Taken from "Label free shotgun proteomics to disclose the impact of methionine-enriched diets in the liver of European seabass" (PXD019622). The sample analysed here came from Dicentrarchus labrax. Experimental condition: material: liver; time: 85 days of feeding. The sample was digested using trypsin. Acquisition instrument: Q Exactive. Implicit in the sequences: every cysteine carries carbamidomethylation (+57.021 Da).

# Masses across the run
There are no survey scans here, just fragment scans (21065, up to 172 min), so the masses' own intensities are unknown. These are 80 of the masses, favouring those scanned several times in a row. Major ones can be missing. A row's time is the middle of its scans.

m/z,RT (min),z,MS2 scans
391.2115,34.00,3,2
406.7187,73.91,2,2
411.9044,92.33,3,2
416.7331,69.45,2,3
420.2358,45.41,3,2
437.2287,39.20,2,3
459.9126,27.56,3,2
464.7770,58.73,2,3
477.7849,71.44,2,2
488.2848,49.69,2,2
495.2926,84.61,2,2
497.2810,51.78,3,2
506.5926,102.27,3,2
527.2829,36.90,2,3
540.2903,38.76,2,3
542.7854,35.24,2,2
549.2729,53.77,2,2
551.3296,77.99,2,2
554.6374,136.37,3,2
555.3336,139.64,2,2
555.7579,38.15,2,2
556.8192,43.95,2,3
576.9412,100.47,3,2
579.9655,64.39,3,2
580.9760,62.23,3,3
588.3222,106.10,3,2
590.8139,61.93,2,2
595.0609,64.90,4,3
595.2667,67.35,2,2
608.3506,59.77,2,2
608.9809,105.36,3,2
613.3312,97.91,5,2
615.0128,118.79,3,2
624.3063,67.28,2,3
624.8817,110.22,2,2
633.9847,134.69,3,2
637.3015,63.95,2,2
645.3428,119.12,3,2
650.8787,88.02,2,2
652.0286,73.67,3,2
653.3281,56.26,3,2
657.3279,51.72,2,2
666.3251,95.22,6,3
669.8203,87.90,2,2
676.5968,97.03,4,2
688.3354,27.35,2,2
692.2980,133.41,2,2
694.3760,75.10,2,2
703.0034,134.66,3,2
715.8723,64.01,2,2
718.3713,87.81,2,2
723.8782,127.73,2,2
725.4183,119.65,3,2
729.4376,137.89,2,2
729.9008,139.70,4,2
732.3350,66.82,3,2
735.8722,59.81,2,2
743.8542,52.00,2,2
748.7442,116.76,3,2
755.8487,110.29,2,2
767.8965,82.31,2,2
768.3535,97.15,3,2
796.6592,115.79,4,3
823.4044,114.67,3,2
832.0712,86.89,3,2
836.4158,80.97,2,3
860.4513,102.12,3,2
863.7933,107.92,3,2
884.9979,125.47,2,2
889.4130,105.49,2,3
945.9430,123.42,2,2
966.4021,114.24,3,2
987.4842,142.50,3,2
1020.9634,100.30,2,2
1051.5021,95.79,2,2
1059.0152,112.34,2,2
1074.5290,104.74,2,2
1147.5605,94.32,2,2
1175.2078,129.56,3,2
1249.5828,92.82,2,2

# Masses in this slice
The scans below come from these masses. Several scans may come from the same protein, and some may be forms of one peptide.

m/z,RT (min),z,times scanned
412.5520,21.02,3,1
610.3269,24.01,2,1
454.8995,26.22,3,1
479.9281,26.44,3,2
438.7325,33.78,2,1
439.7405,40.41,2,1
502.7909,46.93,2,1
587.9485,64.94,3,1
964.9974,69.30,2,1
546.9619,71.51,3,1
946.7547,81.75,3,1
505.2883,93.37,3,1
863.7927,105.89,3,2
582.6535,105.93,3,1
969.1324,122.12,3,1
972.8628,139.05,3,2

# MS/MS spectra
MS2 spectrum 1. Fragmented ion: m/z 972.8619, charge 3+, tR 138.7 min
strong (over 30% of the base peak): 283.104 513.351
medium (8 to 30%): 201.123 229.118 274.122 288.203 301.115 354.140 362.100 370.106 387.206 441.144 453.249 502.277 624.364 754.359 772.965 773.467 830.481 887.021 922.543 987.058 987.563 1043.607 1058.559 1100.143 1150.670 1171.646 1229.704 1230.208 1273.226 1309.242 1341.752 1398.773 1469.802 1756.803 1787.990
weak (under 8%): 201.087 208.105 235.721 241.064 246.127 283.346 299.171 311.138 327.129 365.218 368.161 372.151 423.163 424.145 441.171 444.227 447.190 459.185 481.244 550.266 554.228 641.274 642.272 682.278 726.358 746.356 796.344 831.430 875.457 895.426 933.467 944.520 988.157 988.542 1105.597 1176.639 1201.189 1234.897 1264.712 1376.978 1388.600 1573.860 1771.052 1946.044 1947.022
Peak identities:
201.09,int EA
201.12,int LD-CO
229.12,int LD
283.10,b3-H2O
288.20,y2
301.12,b3
354.14,b4-H2O
365.22,y6(2+)
372.15,b4
441.17,b5-H2O
459.19,b5
513.35,y4
624.36,y11(2+)
772.97,y14(2+)
773.47,y14(2+) 13C
830.48,y15(2+)
887.02,y16(2+)
922.54,y17(2+)
987.06,y18(2+)
1043.61,y19(2+)
1100.14,y20(2+)
1150.67,y10
1201.19,y22(2+)
1229.70,y23(2+)
1230.21,y23(2+) 13C
1264.71,y24-NH3(2+)
1273.23,y24(2+)
Ranked matches:
1) EGNASGTTLLEALDAILPPARPTDKPLR (confident, 98%)
Source protein: Elongation factor 1-alpha (LOC127358272, A0A8C4GTH8)

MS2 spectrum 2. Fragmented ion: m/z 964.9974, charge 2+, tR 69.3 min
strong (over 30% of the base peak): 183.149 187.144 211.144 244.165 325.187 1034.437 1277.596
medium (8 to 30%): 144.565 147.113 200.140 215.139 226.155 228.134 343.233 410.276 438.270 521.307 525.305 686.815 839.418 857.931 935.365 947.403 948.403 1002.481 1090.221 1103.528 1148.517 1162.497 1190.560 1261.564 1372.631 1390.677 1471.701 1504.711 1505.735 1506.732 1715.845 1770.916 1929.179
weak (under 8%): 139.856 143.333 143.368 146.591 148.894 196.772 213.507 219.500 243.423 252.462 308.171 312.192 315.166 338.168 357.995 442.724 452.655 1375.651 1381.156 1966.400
Peak identities:
147.11,y1
187.14,a2
215.14,b2
226.16,y2-H2O
244.17,y2
308.17,int HAV
312.19,b3
315.17,int NIS
325.19,int PIN
343.23,y3
438.27,int LPIN
521.31,b5-H2O
525.31,int PINIS
839.42,y8
857.93,y16(2+)
1002.48,y9
1103.53,y10
1190.56,y11
1277.60,y12
1390.68,y13
1504.71,y14
Ranked matches:
1) TLPINISSTYCGAHAVPK (confident, 99%)
Source protein: Probable imidazolonepropionase (amdhd1, A0A8P4KDE5)

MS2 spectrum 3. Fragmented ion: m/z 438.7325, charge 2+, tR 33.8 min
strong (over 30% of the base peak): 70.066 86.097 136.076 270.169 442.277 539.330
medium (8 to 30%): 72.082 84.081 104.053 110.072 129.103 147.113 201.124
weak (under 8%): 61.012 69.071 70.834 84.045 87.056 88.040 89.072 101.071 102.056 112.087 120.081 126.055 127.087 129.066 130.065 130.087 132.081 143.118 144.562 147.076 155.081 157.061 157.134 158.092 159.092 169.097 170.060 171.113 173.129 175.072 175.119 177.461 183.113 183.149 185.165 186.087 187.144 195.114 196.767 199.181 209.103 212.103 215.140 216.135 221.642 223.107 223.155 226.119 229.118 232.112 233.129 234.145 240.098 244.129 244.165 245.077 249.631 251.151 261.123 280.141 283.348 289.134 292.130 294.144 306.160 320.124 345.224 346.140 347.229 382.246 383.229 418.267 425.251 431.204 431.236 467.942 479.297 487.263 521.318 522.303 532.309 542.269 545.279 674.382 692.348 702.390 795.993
Peak identities:
70.07,imm. P
86.10,imm. L/I
112.09,imm. R-NH3
136.08,imm. Y
143.12,int LG-CO
147.08,a2
157.06,b2-H2O
158.09,y1-NH3
171.11,int LG
175.07,b2
175.12,y1
195.11,int PP
221.64,y4(2+)
233.13,int YP-CO
261.12,int YP
270.17,y5(2+)
320.12,b3-H2O
345.22,y3
425.25,y4-NH3
442.28,y4
522.30,y5-NH3
539.33,y5
702.39,y6
Ranked matches:
1) SSYPPLGR (confident, 98%)
Source protein: Elongation factor 1-alpha (LOC127358272, A0A8C4GTH8)

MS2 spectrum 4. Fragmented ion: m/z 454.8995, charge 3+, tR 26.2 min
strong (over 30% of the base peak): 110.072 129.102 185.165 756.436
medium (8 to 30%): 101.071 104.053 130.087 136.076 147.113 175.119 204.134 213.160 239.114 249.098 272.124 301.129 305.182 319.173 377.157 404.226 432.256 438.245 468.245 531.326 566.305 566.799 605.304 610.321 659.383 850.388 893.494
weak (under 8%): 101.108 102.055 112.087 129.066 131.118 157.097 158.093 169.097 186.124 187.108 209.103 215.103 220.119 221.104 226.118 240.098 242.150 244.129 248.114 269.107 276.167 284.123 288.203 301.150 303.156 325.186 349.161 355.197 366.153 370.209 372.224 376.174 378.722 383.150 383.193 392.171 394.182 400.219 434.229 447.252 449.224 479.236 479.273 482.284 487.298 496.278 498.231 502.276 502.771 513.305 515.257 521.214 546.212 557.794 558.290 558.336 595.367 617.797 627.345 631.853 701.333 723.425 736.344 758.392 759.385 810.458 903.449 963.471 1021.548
Peak identities: none
Ranked matches: unassigned

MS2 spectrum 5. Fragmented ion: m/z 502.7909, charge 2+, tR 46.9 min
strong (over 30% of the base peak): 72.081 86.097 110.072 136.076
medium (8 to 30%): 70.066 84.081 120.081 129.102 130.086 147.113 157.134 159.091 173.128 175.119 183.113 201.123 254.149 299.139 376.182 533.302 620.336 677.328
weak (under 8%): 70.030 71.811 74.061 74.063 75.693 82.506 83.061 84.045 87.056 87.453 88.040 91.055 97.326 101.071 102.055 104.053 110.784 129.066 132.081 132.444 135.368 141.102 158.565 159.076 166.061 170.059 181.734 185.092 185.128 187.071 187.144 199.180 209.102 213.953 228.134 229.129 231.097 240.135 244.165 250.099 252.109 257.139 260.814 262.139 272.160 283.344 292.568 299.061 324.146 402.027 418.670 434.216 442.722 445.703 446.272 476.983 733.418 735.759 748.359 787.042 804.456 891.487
Peak identities:
86.10,imm. L/I
173.13,a2
175.12,y1
183.11,b2-H2O
201.12,b2
229.13,y2-NH3
244.17,a3
254.15,b3-H2O
272.16,b3
446.27,y4
533.30,y5
620.34,y6
733.42,y7
804.46,y8
891.49,y9
Ranked matches:
1) LSALSSSLAR (confident, 99%)
Source protein: Pescadillo homolog (PES1, A0A8C4H3M8)

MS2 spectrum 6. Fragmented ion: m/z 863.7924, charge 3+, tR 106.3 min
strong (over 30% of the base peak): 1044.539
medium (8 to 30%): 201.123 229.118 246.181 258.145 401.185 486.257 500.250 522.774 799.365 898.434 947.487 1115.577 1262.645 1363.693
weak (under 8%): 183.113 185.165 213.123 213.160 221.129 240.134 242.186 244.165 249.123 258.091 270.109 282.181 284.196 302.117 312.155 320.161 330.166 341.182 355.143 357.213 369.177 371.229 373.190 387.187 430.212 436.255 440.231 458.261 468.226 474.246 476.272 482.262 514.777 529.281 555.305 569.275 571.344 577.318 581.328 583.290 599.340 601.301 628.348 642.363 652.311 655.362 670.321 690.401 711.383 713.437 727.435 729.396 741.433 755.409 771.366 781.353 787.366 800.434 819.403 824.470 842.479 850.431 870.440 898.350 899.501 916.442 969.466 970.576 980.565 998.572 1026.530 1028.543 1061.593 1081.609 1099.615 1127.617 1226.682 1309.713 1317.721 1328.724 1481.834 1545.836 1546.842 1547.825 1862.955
Peak identities:
185.17,int VL-CO
201.12,a2
213.16,int VL
221.13,int TF-CO
229.12,b2
240.13,int TGV-H2O
242.19,int LK
246.18,y2
249.12,int TF
258.09,int PC
258.15,int TGV
302.12,int PGM(ox)
312.16,b3-H2O
320.16,int TFA
330.17,b3
355.14,int PPC
357.21,y3-H2O
369.18,b4-H2O
371.23,int TGVL
387.19,b4
401.19,int PGM(ox)V
430.21,int KPGM(ox)
458.26,y4-H2O
468.23,int PPCL
474.25,y8(2+)
476.27,y4
486.26,b5
514.78,b10(2+)
522.77,y9(2+)
555.31,b11-H2O(2+)
569.28,int PPCLT
571.34,a6
577.32,y5
581.33,b6-H2O
599.34,b6
601.30,int PGM(ox)VVT
655.36,b13-H2O(2+)
670.32,int PPCLTT
690.40,y6
727.44,b7
729.40,b14-NH3(2+)
850.43,y7
947.49,y8
1026.53,y9-H2O
1028.54,b10
1044.54,y9
1099.62,a11
1115.58,y10
1127.62,b11
1226.68,b12
1262.65,y11
1309.71,b13-H2O
1363.69,y12
1481.83,b15-CH4SO
1545.84,b15
1546.84,b15 13C
1862.96,y17
Ranked matches:
1) VETGVLKPGM(ox)VVTFAPPCLTTEVK (confident, 98%)
Source protein: Elongation factor 1-alpha (LOC127358272, A0A8C4GTH8)

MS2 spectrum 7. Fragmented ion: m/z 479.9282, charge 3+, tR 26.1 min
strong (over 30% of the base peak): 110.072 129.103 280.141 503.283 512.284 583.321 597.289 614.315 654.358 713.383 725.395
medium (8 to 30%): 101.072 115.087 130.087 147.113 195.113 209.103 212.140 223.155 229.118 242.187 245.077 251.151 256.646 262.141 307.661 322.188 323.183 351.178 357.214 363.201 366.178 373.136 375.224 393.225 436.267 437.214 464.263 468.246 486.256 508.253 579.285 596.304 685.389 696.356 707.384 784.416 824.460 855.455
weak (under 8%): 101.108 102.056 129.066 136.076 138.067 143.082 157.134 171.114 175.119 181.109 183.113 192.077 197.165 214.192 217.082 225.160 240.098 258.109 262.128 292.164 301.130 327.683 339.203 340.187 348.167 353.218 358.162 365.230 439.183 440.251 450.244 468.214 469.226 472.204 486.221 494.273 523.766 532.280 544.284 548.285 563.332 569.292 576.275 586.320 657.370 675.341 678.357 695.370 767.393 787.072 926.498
Peak identities:
101.07,imm. Q
101.11,a1
102.06,imm. E
110.07,imm. H
115.09,int AA-CO
129.10,y1-H2O
130.09,y1-NH3
143.08,int AA
147.11,y1
171.11,int VA
181.11,int AH-CO
209.10,int AH
214.19,a2
217.08,int DE-CO
223.16,int HL-CO
225.16,b2-NH3
229.12,int LD
240.10,int EQ-H2O
242.19,b2
245.08,int DE
251.15,int HL
256.65,y4(2+)
258.11,int EQ
262.14,y2
280.14,int AAH
292.16,y5(2+)
307.66,b5(2+)
322.19,int AHL
327.68,y6(2+)
339.20,b3-H2O
340.19,b3-NH3
351.18,int AAAH
357.21,b3
358.16,int LDE
363.20,y7(2+)
366.18,int HLD
373.14,int DEQ
375.22,y3
393.23,int AAHL
437.21,int AHLD
468.25,b4-H2O
469.23,b4-NH3
472.20,int DEQV
486.22,int LDEQ
486.26,b4
494.27,y4-H2O
512.28,y4
523.77,b10-NH3(2+)
532.28,b10(2+)
583.32,y5
586.32,a5
596.30,b5-H2O
597.29,b5-NH3
614.32,b5
654.36,y6
685.39,a6
695.37,b6-H2O
696.36,b6-NH3
707.38,y7-H2O
713.38,b6
725.40,y7
767.39,b7-NH3
784.42,b7
824.46,y8
855.46,b8
926.50,b9
Ranked matches:
1) KLDEQVAAAHLDK (confident, 99%)
Source protein: adenosylhomocysteinase (ahcy, A0A8C4GPH7)

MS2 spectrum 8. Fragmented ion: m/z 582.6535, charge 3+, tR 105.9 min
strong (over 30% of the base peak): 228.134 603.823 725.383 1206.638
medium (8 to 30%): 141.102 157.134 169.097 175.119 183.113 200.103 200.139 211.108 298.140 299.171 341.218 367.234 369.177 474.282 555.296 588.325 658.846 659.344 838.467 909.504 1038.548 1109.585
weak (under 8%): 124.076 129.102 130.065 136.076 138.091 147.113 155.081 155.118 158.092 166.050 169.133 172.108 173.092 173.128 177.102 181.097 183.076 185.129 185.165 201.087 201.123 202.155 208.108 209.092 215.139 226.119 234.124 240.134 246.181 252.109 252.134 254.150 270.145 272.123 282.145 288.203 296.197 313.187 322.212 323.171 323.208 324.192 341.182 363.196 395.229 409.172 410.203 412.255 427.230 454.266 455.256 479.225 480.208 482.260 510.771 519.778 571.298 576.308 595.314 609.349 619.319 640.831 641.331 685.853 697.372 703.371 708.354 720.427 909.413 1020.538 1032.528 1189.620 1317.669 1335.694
Peak identities:
141.10,int PA-CO
157.13,int LA-CO
158.09,y1-NH3
169.10,int PA
172.11,int AQ-CO
173.09,int AE-CO
175.12,y1
183.08,int AE-H2O
185.13,int LA
200.10,int AQ
200.14,a2
201.09,int AE
211.11,b2-NH3
226.12,int QP
228.13,b2
252.11,int HN
272.12,int AEA
288.20,y2
298.14,int PAE
299.17,int NLA
313.19,int LAQ
323.21,b3-H2O
324.19,b3-NH3
341.22,b3
363.20,y5(2+)
369.18,int PAEA
395.23,b4-NH3
412.26,b4
427.23,int NLAQ
455.26,y7(2+)
474.28,y3
482.26,int PAEAI
510.77,y8-H2O(2+)
519.78,y8(2+)
555.30,y9(2+)
571.30,y4-NH3
588.33,y4
595.31,y10-NH3(2+)
603.82,y10(2+)
619.32,int PAEAIH
658.85,y11-H2O(2+)
659.34,y11-NH3(2+)
703.37,y12(2+)
708.35,y5-NH3
725.38,y5
838.47,y6
909.50,y7
1020.54,y8-H2O
1038.55,y8
1109.59,y9
1189.62,y10-NH3
1206.64,y10
1317.67,y11-NH3
Ranked matches:
1) INLAQPAEAIHNWIR (confident, 99%)
Source protein: formyltetrahydrofolate dehydrogenase (aldh1l2, A0A8P4KPP6)

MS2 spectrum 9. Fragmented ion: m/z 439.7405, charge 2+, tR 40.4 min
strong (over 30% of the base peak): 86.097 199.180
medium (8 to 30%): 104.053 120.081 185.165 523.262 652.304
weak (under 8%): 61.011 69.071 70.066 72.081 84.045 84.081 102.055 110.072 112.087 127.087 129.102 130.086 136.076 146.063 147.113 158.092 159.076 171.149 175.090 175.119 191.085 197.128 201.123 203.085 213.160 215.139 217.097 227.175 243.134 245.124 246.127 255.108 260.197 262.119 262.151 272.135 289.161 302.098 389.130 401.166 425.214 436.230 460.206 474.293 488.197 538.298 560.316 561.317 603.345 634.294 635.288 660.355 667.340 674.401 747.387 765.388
Peak identities:
84.05,imm. E-H2O
86.10,imm. L/I
102.06,imm. E
112.09,imm. R-NH3
120.08,imm. F
158.09,y1-NH3
175.12,y1
199.18,a2
215.14,int IE-CO
227.18,b2
243.13,int IE
262.12,int FN
272.14,y2-NH3
289.16,y2
436.23,y3
523.26,y4
634.29,y5-H2O
652.30,y5
765.39,y6
Ranked matches:
1) LIESFNR (confident, 99%)
Source protein: alcohol dehydrogenase (NADP(+)) (akr1a1a, A0A8P4KB92)

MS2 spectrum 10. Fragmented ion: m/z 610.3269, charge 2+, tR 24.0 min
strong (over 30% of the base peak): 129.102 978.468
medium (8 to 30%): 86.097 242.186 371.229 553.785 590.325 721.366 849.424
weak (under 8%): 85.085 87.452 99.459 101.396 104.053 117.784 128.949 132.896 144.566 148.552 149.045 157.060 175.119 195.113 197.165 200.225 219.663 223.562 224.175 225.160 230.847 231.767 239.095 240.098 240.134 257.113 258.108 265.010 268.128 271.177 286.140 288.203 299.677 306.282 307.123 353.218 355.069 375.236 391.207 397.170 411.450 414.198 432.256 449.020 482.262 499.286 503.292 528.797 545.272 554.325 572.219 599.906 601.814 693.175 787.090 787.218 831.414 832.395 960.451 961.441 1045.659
Peak identities:
86.10,imm. L/I
104.05,imm. M
175.12,y1
224.18,b2-H2O
225.16,b2-NH3
240.10,int EQ-H2O
242.19,b2
258.11,int EQ
271.18,y2-NH3
288.20,y2
353.22,b3-H2O
371.23,b3
375.24,y3
432.26,y4
482.26,b4-NH3
499.29,b4
503.29,y5
545.27,y10-NH3(2+)
553.79,y10(2+)
590.33,y6
601.81,precursor-NH3(2+)
721.37,y7
831.41,y8-H2O
832.40,y8-NH3
849.42,y8
960.45,y9-H2O
961.44,y9-NH3
978.47,y9
Ranked matches:
1) LKEQMSAGSLR (confident, 99%)
Source protein: Probable imidazolonepropionase (amdhd1, A0A8P4KDE5)

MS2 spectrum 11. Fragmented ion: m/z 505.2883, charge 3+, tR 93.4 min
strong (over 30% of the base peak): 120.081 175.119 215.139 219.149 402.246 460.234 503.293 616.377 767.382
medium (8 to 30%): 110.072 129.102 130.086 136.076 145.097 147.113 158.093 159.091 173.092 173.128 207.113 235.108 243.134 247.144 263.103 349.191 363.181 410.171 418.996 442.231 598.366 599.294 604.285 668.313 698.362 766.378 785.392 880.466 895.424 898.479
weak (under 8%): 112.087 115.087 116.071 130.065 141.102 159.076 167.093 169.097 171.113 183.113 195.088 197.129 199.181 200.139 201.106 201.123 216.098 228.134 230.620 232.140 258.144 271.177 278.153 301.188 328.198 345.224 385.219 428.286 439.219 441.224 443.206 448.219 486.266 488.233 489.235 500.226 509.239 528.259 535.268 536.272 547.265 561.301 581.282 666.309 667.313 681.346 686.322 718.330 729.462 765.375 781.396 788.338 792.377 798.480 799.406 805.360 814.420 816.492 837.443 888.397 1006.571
Peak identities:
110.07,imm. H
112.09,imm. R-NH3
120.08,imm. F
158.09,y1-NH3
159.08,int SA
167.09,int GH-CO
171.11,int AV
173.13,int SL-CO
175.12,y1
183.11,int SL-H2O
195.09,int GH
197.13,int LT-H2O
201.12,int SL
215.14,int LT
216.10,int TGG
219.15,a2
228.13,int GGL
247.14,b2
258.14,int SAV
271.18,y2-NH3
328.20,y3-NH3
345.22,y3
385.22,y4-NH3
402.25,y4
441.22,b4
486.27,y5-NH3
503.29,y5
528.26,b5
581.28,b6-H2O
598.37,y6-H2O
599.29,b6
616.38,y6
698.36,b7
729.46,y7
767.38,b8-H2O
785.39,b8
798.48,y8-H2O
816.49,y8
880.47,b9-H2O
898.48,b9
Ranked matches:
1) VFGHSAVSLLTGGLR (confident, 99%)
Source protein: Sulfurtransferase (LOC127354484, A0A8P4KQJ4)

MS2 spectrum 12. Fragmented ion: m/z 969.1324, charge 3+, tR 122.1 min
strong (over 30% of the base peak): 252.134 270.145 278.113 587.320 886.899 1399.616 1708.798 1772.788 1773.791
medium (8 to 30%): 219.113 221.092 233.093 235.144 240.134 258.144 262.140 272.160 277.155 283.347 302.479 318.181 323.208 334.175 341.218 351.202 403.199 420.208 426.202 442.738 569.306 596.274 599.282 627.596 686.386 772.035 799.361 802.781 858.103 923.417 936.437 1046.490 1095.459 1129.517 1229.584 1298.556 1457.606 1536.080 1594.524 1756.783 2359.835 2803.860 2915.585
Peak identities:
252.13,int PAT-H2O
258.14,y2-H2O
270.15,int PAT
272.16,int ATV
318.18,int VAF
334.18,b3
420.21,y4
587.32,int PATVAF
599.28,b6-NH3
886.90,y16(2+)
923.42,y8
936.44,y17(2+)
1095.46,y10
1229.58,y23(2+)
1457.61,y13-H2O
1708.80,y16-CH4SO
1772.79,y16
1773.79,y16 13C
Ranked matches:
1) IGYNPATVAFVPISGWHGDNM(ox)LEGSEK (possible, 60%)
2) IGYNPATVAFVPISGWHGDNM(ox)LEASDK (unlikely, 30%)
Another sequence also explains some of the peaks.
Source protein: Elongation factor 1-alpha (LOC127358272, A0A8C4GTH8), if the peptide is right

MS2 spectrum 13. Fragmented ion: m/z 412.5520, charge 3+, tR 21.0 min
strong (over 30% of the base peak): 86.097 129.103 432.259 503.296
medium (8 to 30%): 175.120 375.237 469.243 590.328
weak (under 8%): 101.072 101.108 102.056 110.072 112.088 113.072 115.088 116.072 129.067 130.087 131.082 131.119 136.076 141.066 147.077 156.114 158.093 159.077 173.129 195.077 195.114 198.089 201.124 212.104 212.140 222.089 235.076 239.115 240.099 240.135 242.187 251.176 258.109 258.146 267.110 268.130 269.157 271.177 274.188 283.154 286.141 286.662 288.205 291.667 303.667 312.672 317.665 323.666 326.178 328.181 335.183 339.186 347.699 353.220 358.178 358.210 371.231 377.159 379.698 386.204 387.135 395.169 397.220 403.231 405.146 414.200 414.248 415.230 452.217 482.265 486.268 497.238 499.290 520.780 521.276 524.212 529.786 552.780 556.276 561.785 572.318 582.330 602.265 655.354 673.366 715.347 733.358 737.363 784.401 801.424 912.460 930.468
Against scan 10, this peptide measures about 15.99 Da heavier. Recurring here: scan 10's b3, b4, y1, y2, y3, y4, y5 and y6. Shifted by that mass, divided by the ion's charge: that scan's y7 to 737.36, y10(2+) to 561.79.
Peak identities:
86.10,imm. L/I
101.07,imm. Q
101.11,imm. K
102.06,imm. E
112.09,imm. R-NH3
129.07,int AG
131.08,int SA-CO
141.07,int SA-H2O
158.09,y1-NH3
159.08,int SA
173.13,int SL-CO
175.12,y1
201.12,int SL
235.08,int M(ox)S
240.10,int EQ-H2O
240.14,int KE-H2O
242.19,b2
258.11,int EQ
258.15,int KE
271.18,y2-NH3
286.66,y6-H2O(2+)
288.21,y2
323.67,b5(2+)
353.22,b3-H2O
358.18,b6-H2O(2+)
358.21,y3-NH3
371.23,b3
375.24,y3
386.20,int KEQ
387.14,int EQM(ox)-H2O
405.15,int EQM(ox)
414.25,y4-H2O
415.23,y4-NH3
432.26,y4
482.27,b4-NH3
486.27,y5-NH3
499.29,b4
503.30,y5
529.79,y10-CH4SO(2+)
552.78,y10-H2O(2+)
561.79,y10(2+)
572.32,y6-H2O
582.33,b5-CH4SO
590.33,y6
673.37,y7-CH4SO
715.35,b6-H2O
733.36,b6
737.36,y7
801.42,y8-CH4SO
930.47,y9-CH4SO
Ranked matches:
1) LKEQM(ox)SAGSLR (confident, 99%)
Source protein: Probable imidazolonepropionase (amdhd1, A0A8P4KDE5)

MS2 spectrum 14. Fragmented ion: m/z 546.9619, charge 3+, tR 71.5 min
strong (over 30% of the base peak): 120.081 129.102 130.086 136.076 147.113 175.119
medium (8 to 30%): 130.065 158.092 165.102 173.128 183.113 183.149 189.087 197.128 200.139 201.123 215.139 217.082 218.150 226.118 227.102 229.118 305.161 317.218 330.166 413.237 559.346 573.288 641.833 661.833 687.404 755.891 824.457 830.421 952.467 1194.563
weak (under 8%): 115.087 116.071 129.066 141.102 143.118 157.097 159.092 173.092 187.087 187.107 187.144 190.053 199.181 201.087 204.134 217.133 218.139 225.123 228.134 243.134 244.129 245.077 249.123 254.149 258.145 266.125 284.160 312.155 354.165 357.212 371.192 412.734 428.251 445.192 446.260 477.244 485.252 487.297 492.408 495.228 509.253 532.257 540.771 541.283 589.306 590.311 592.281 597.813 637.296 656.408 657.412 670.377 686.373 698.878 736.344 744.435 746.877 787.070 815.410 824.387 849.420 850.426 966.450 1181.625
Peak identities:
129.10,y1-H2O
130.09,y1-NH3
147.11,y1
200.14,y2-H2O
201.12,y2-NH3
218.15,y2
226.12,b2-H2O
227.10,b2-NH3
244.13,b2
312.16,int DLT-H2O
317.22,y3
330.17,int DLT
357.21,b3
371.19,int QLE
412.73,y7(2+)
413.24,int LEVA
428.25,y4-H2O
445.19,int DLTD
446.26,y4
532.26,b9-NH3(2+)
540.77,b9(2+)
541.28,precursor-NH3(3+)
559.35,y5
573.29,b5
641.83,y11(2+)
661.83,b11(2+)
670.38,y6-NH3
686.37,b6
687.40,y6
746.88,b13(2+)
755.89,y13(2+)
815.41,b7
824.46,y7
952.47,b8
1181.63,y10
Ranked matches:
1) KDLTDLEHQLEVAK (confident, 99%)
Source protein: Golgin A4 (golga4, A0A8C4GN50)

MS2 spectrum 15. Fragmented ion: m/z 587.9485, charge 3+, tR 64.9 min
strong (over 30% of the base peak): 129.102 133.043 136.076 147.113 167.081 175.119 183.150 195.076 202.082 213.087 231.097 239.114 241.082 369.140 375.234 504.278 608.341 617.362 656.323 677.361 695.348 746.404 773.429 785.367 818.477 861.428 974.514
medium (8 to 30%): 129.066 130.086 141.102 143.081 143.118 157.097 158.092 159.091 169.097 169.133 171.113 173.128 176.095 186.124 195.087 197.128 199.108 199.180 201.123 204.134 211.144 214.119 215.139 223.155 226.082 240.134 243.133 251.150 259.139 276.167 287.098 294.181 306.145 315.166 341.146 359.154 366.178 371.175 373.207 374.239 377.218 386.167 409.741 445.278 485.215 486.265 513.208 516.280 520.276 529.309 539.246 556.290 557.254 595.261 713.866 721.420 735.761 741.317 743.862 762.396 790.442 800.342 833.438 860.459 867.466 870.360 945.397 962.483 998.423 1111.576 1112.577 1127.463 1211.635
Peak identities:
136.08,imm. Y
158.09,y1-NH3
175.12,y1
231.10,a2
241.08,b2-H2O
259.14,y2-NH3
276.17,y2
359.15,a3
366.18,int HLD
369.14,b3-H2O
375.23,y3
486.27,y4-H2O
504.28,y4
556.29,y9(2+)
617.36,y5
743.86,y12-NH3(2+)
746.40,y6
861.43,y7
974.51,y8
998.42,b8-H2O
1111.58,y9
1112.58,y9 13C
1127.46,b9-H2O
Ranked matches:
1) EEQYTHLDELEVTR (confident, 99%)
Source protein: Heat shock protein 4a (hspa4a, A0A8C4EHN0)
Likely co-fragmented peptide: VNEAEIPEFK, 2+, precursor 588.30. Ions: y1 147.11, b2 214.12, y2 294.18, y4 520.28, b6 656.32, y7 833.44, y8 962.48

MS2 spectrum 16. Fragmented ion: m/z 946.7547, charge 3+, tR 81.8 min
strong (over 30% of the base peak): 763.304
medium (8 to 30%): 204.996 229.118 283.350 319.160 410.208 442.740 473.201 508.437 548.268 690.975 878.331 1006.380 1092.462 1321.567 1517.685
Peak identities:
229.12,int LD
763.30,y6
878.33,y7
1092.46,y9
1321.57,b14
1517.69,b16
Ranked matches:
1) AGSVSCEASLSGQSPVTQTLDPDRCSE (possible, 60%)
Source protein: Ig-like domain-containing protein (A0A8P4GJW3), if the peptide is right

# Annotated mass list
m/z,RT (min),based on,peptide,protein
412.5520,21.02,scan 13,LKEQM(ox)SAGSLR,amdhd1
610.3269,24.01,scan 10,LKEQMSAGSLR,amdhd1
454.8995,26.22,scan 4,unknown,-
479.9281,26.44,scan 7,KLDEQVAAAHLDK,ahcy
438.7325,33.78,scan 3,SSYPPLGR,Elongation factor 1-alpha (A0A8C4GTH8)
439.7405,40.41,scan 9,LIESFNR,akr1a1a
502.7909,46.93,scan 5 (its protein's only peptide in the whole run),LSALSSSLAR,PES1 (rests on one peptide)
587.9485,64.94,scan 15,EEQYTHLDELEVTR,hspa4a
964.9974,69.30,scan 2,TLPINISSTYCGAHAVPK,amdhd1
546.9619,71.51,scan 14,KDLTDLEHQLEVAK,golga4
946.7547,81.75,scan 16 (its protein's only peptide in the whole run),AGSVSCEASLSGQSPVTQTLDPDRCSE (uncertain),"Ig-like domain-containing protein (A0A8P4GJW3), if the peptide is right (rests on one peptide)"
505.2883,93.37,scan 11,VFGHSAVSLLTGGLR,Sulfurtransferase (A0A8P4KQJ4)
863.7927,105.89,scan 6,VETGVLKPGM(ox)VVTFAPPCLTTEVK,Elongation factor 1-alpha (A0A8C4GTH8)
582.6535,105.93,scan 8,INLAQPAEAIHNWIR,aldh1l2
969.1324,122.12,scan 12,IGYNPATVAFVPISGWHGDNM(ox)LEGSEK (uncertain),"Elongation factor 1-alpha (A0A8C4GTH8), if the peptide is right"
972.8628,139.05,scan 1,EGNASGTTLLEALDAILPPARPTDKPLR,Elongation factor 1-alpha (A0A8C4GTH8)

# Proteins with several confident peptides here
- Scans 1, 3 and 6: 3 peptides of Elongation factor 1-alpha (LOC127358272, A0A8C4GTH8). These scans cover residues 220-247, 267-290 and 416-423 of its 462 residues. Scan 12 may belong here too.
- Scans 2, 10 and 13: 2 peptides of Probable imidazolonepropionase (amdhd1, A0A8P4KDE5). These scans cover residues 179-196 and 215-225 of its 432 residues.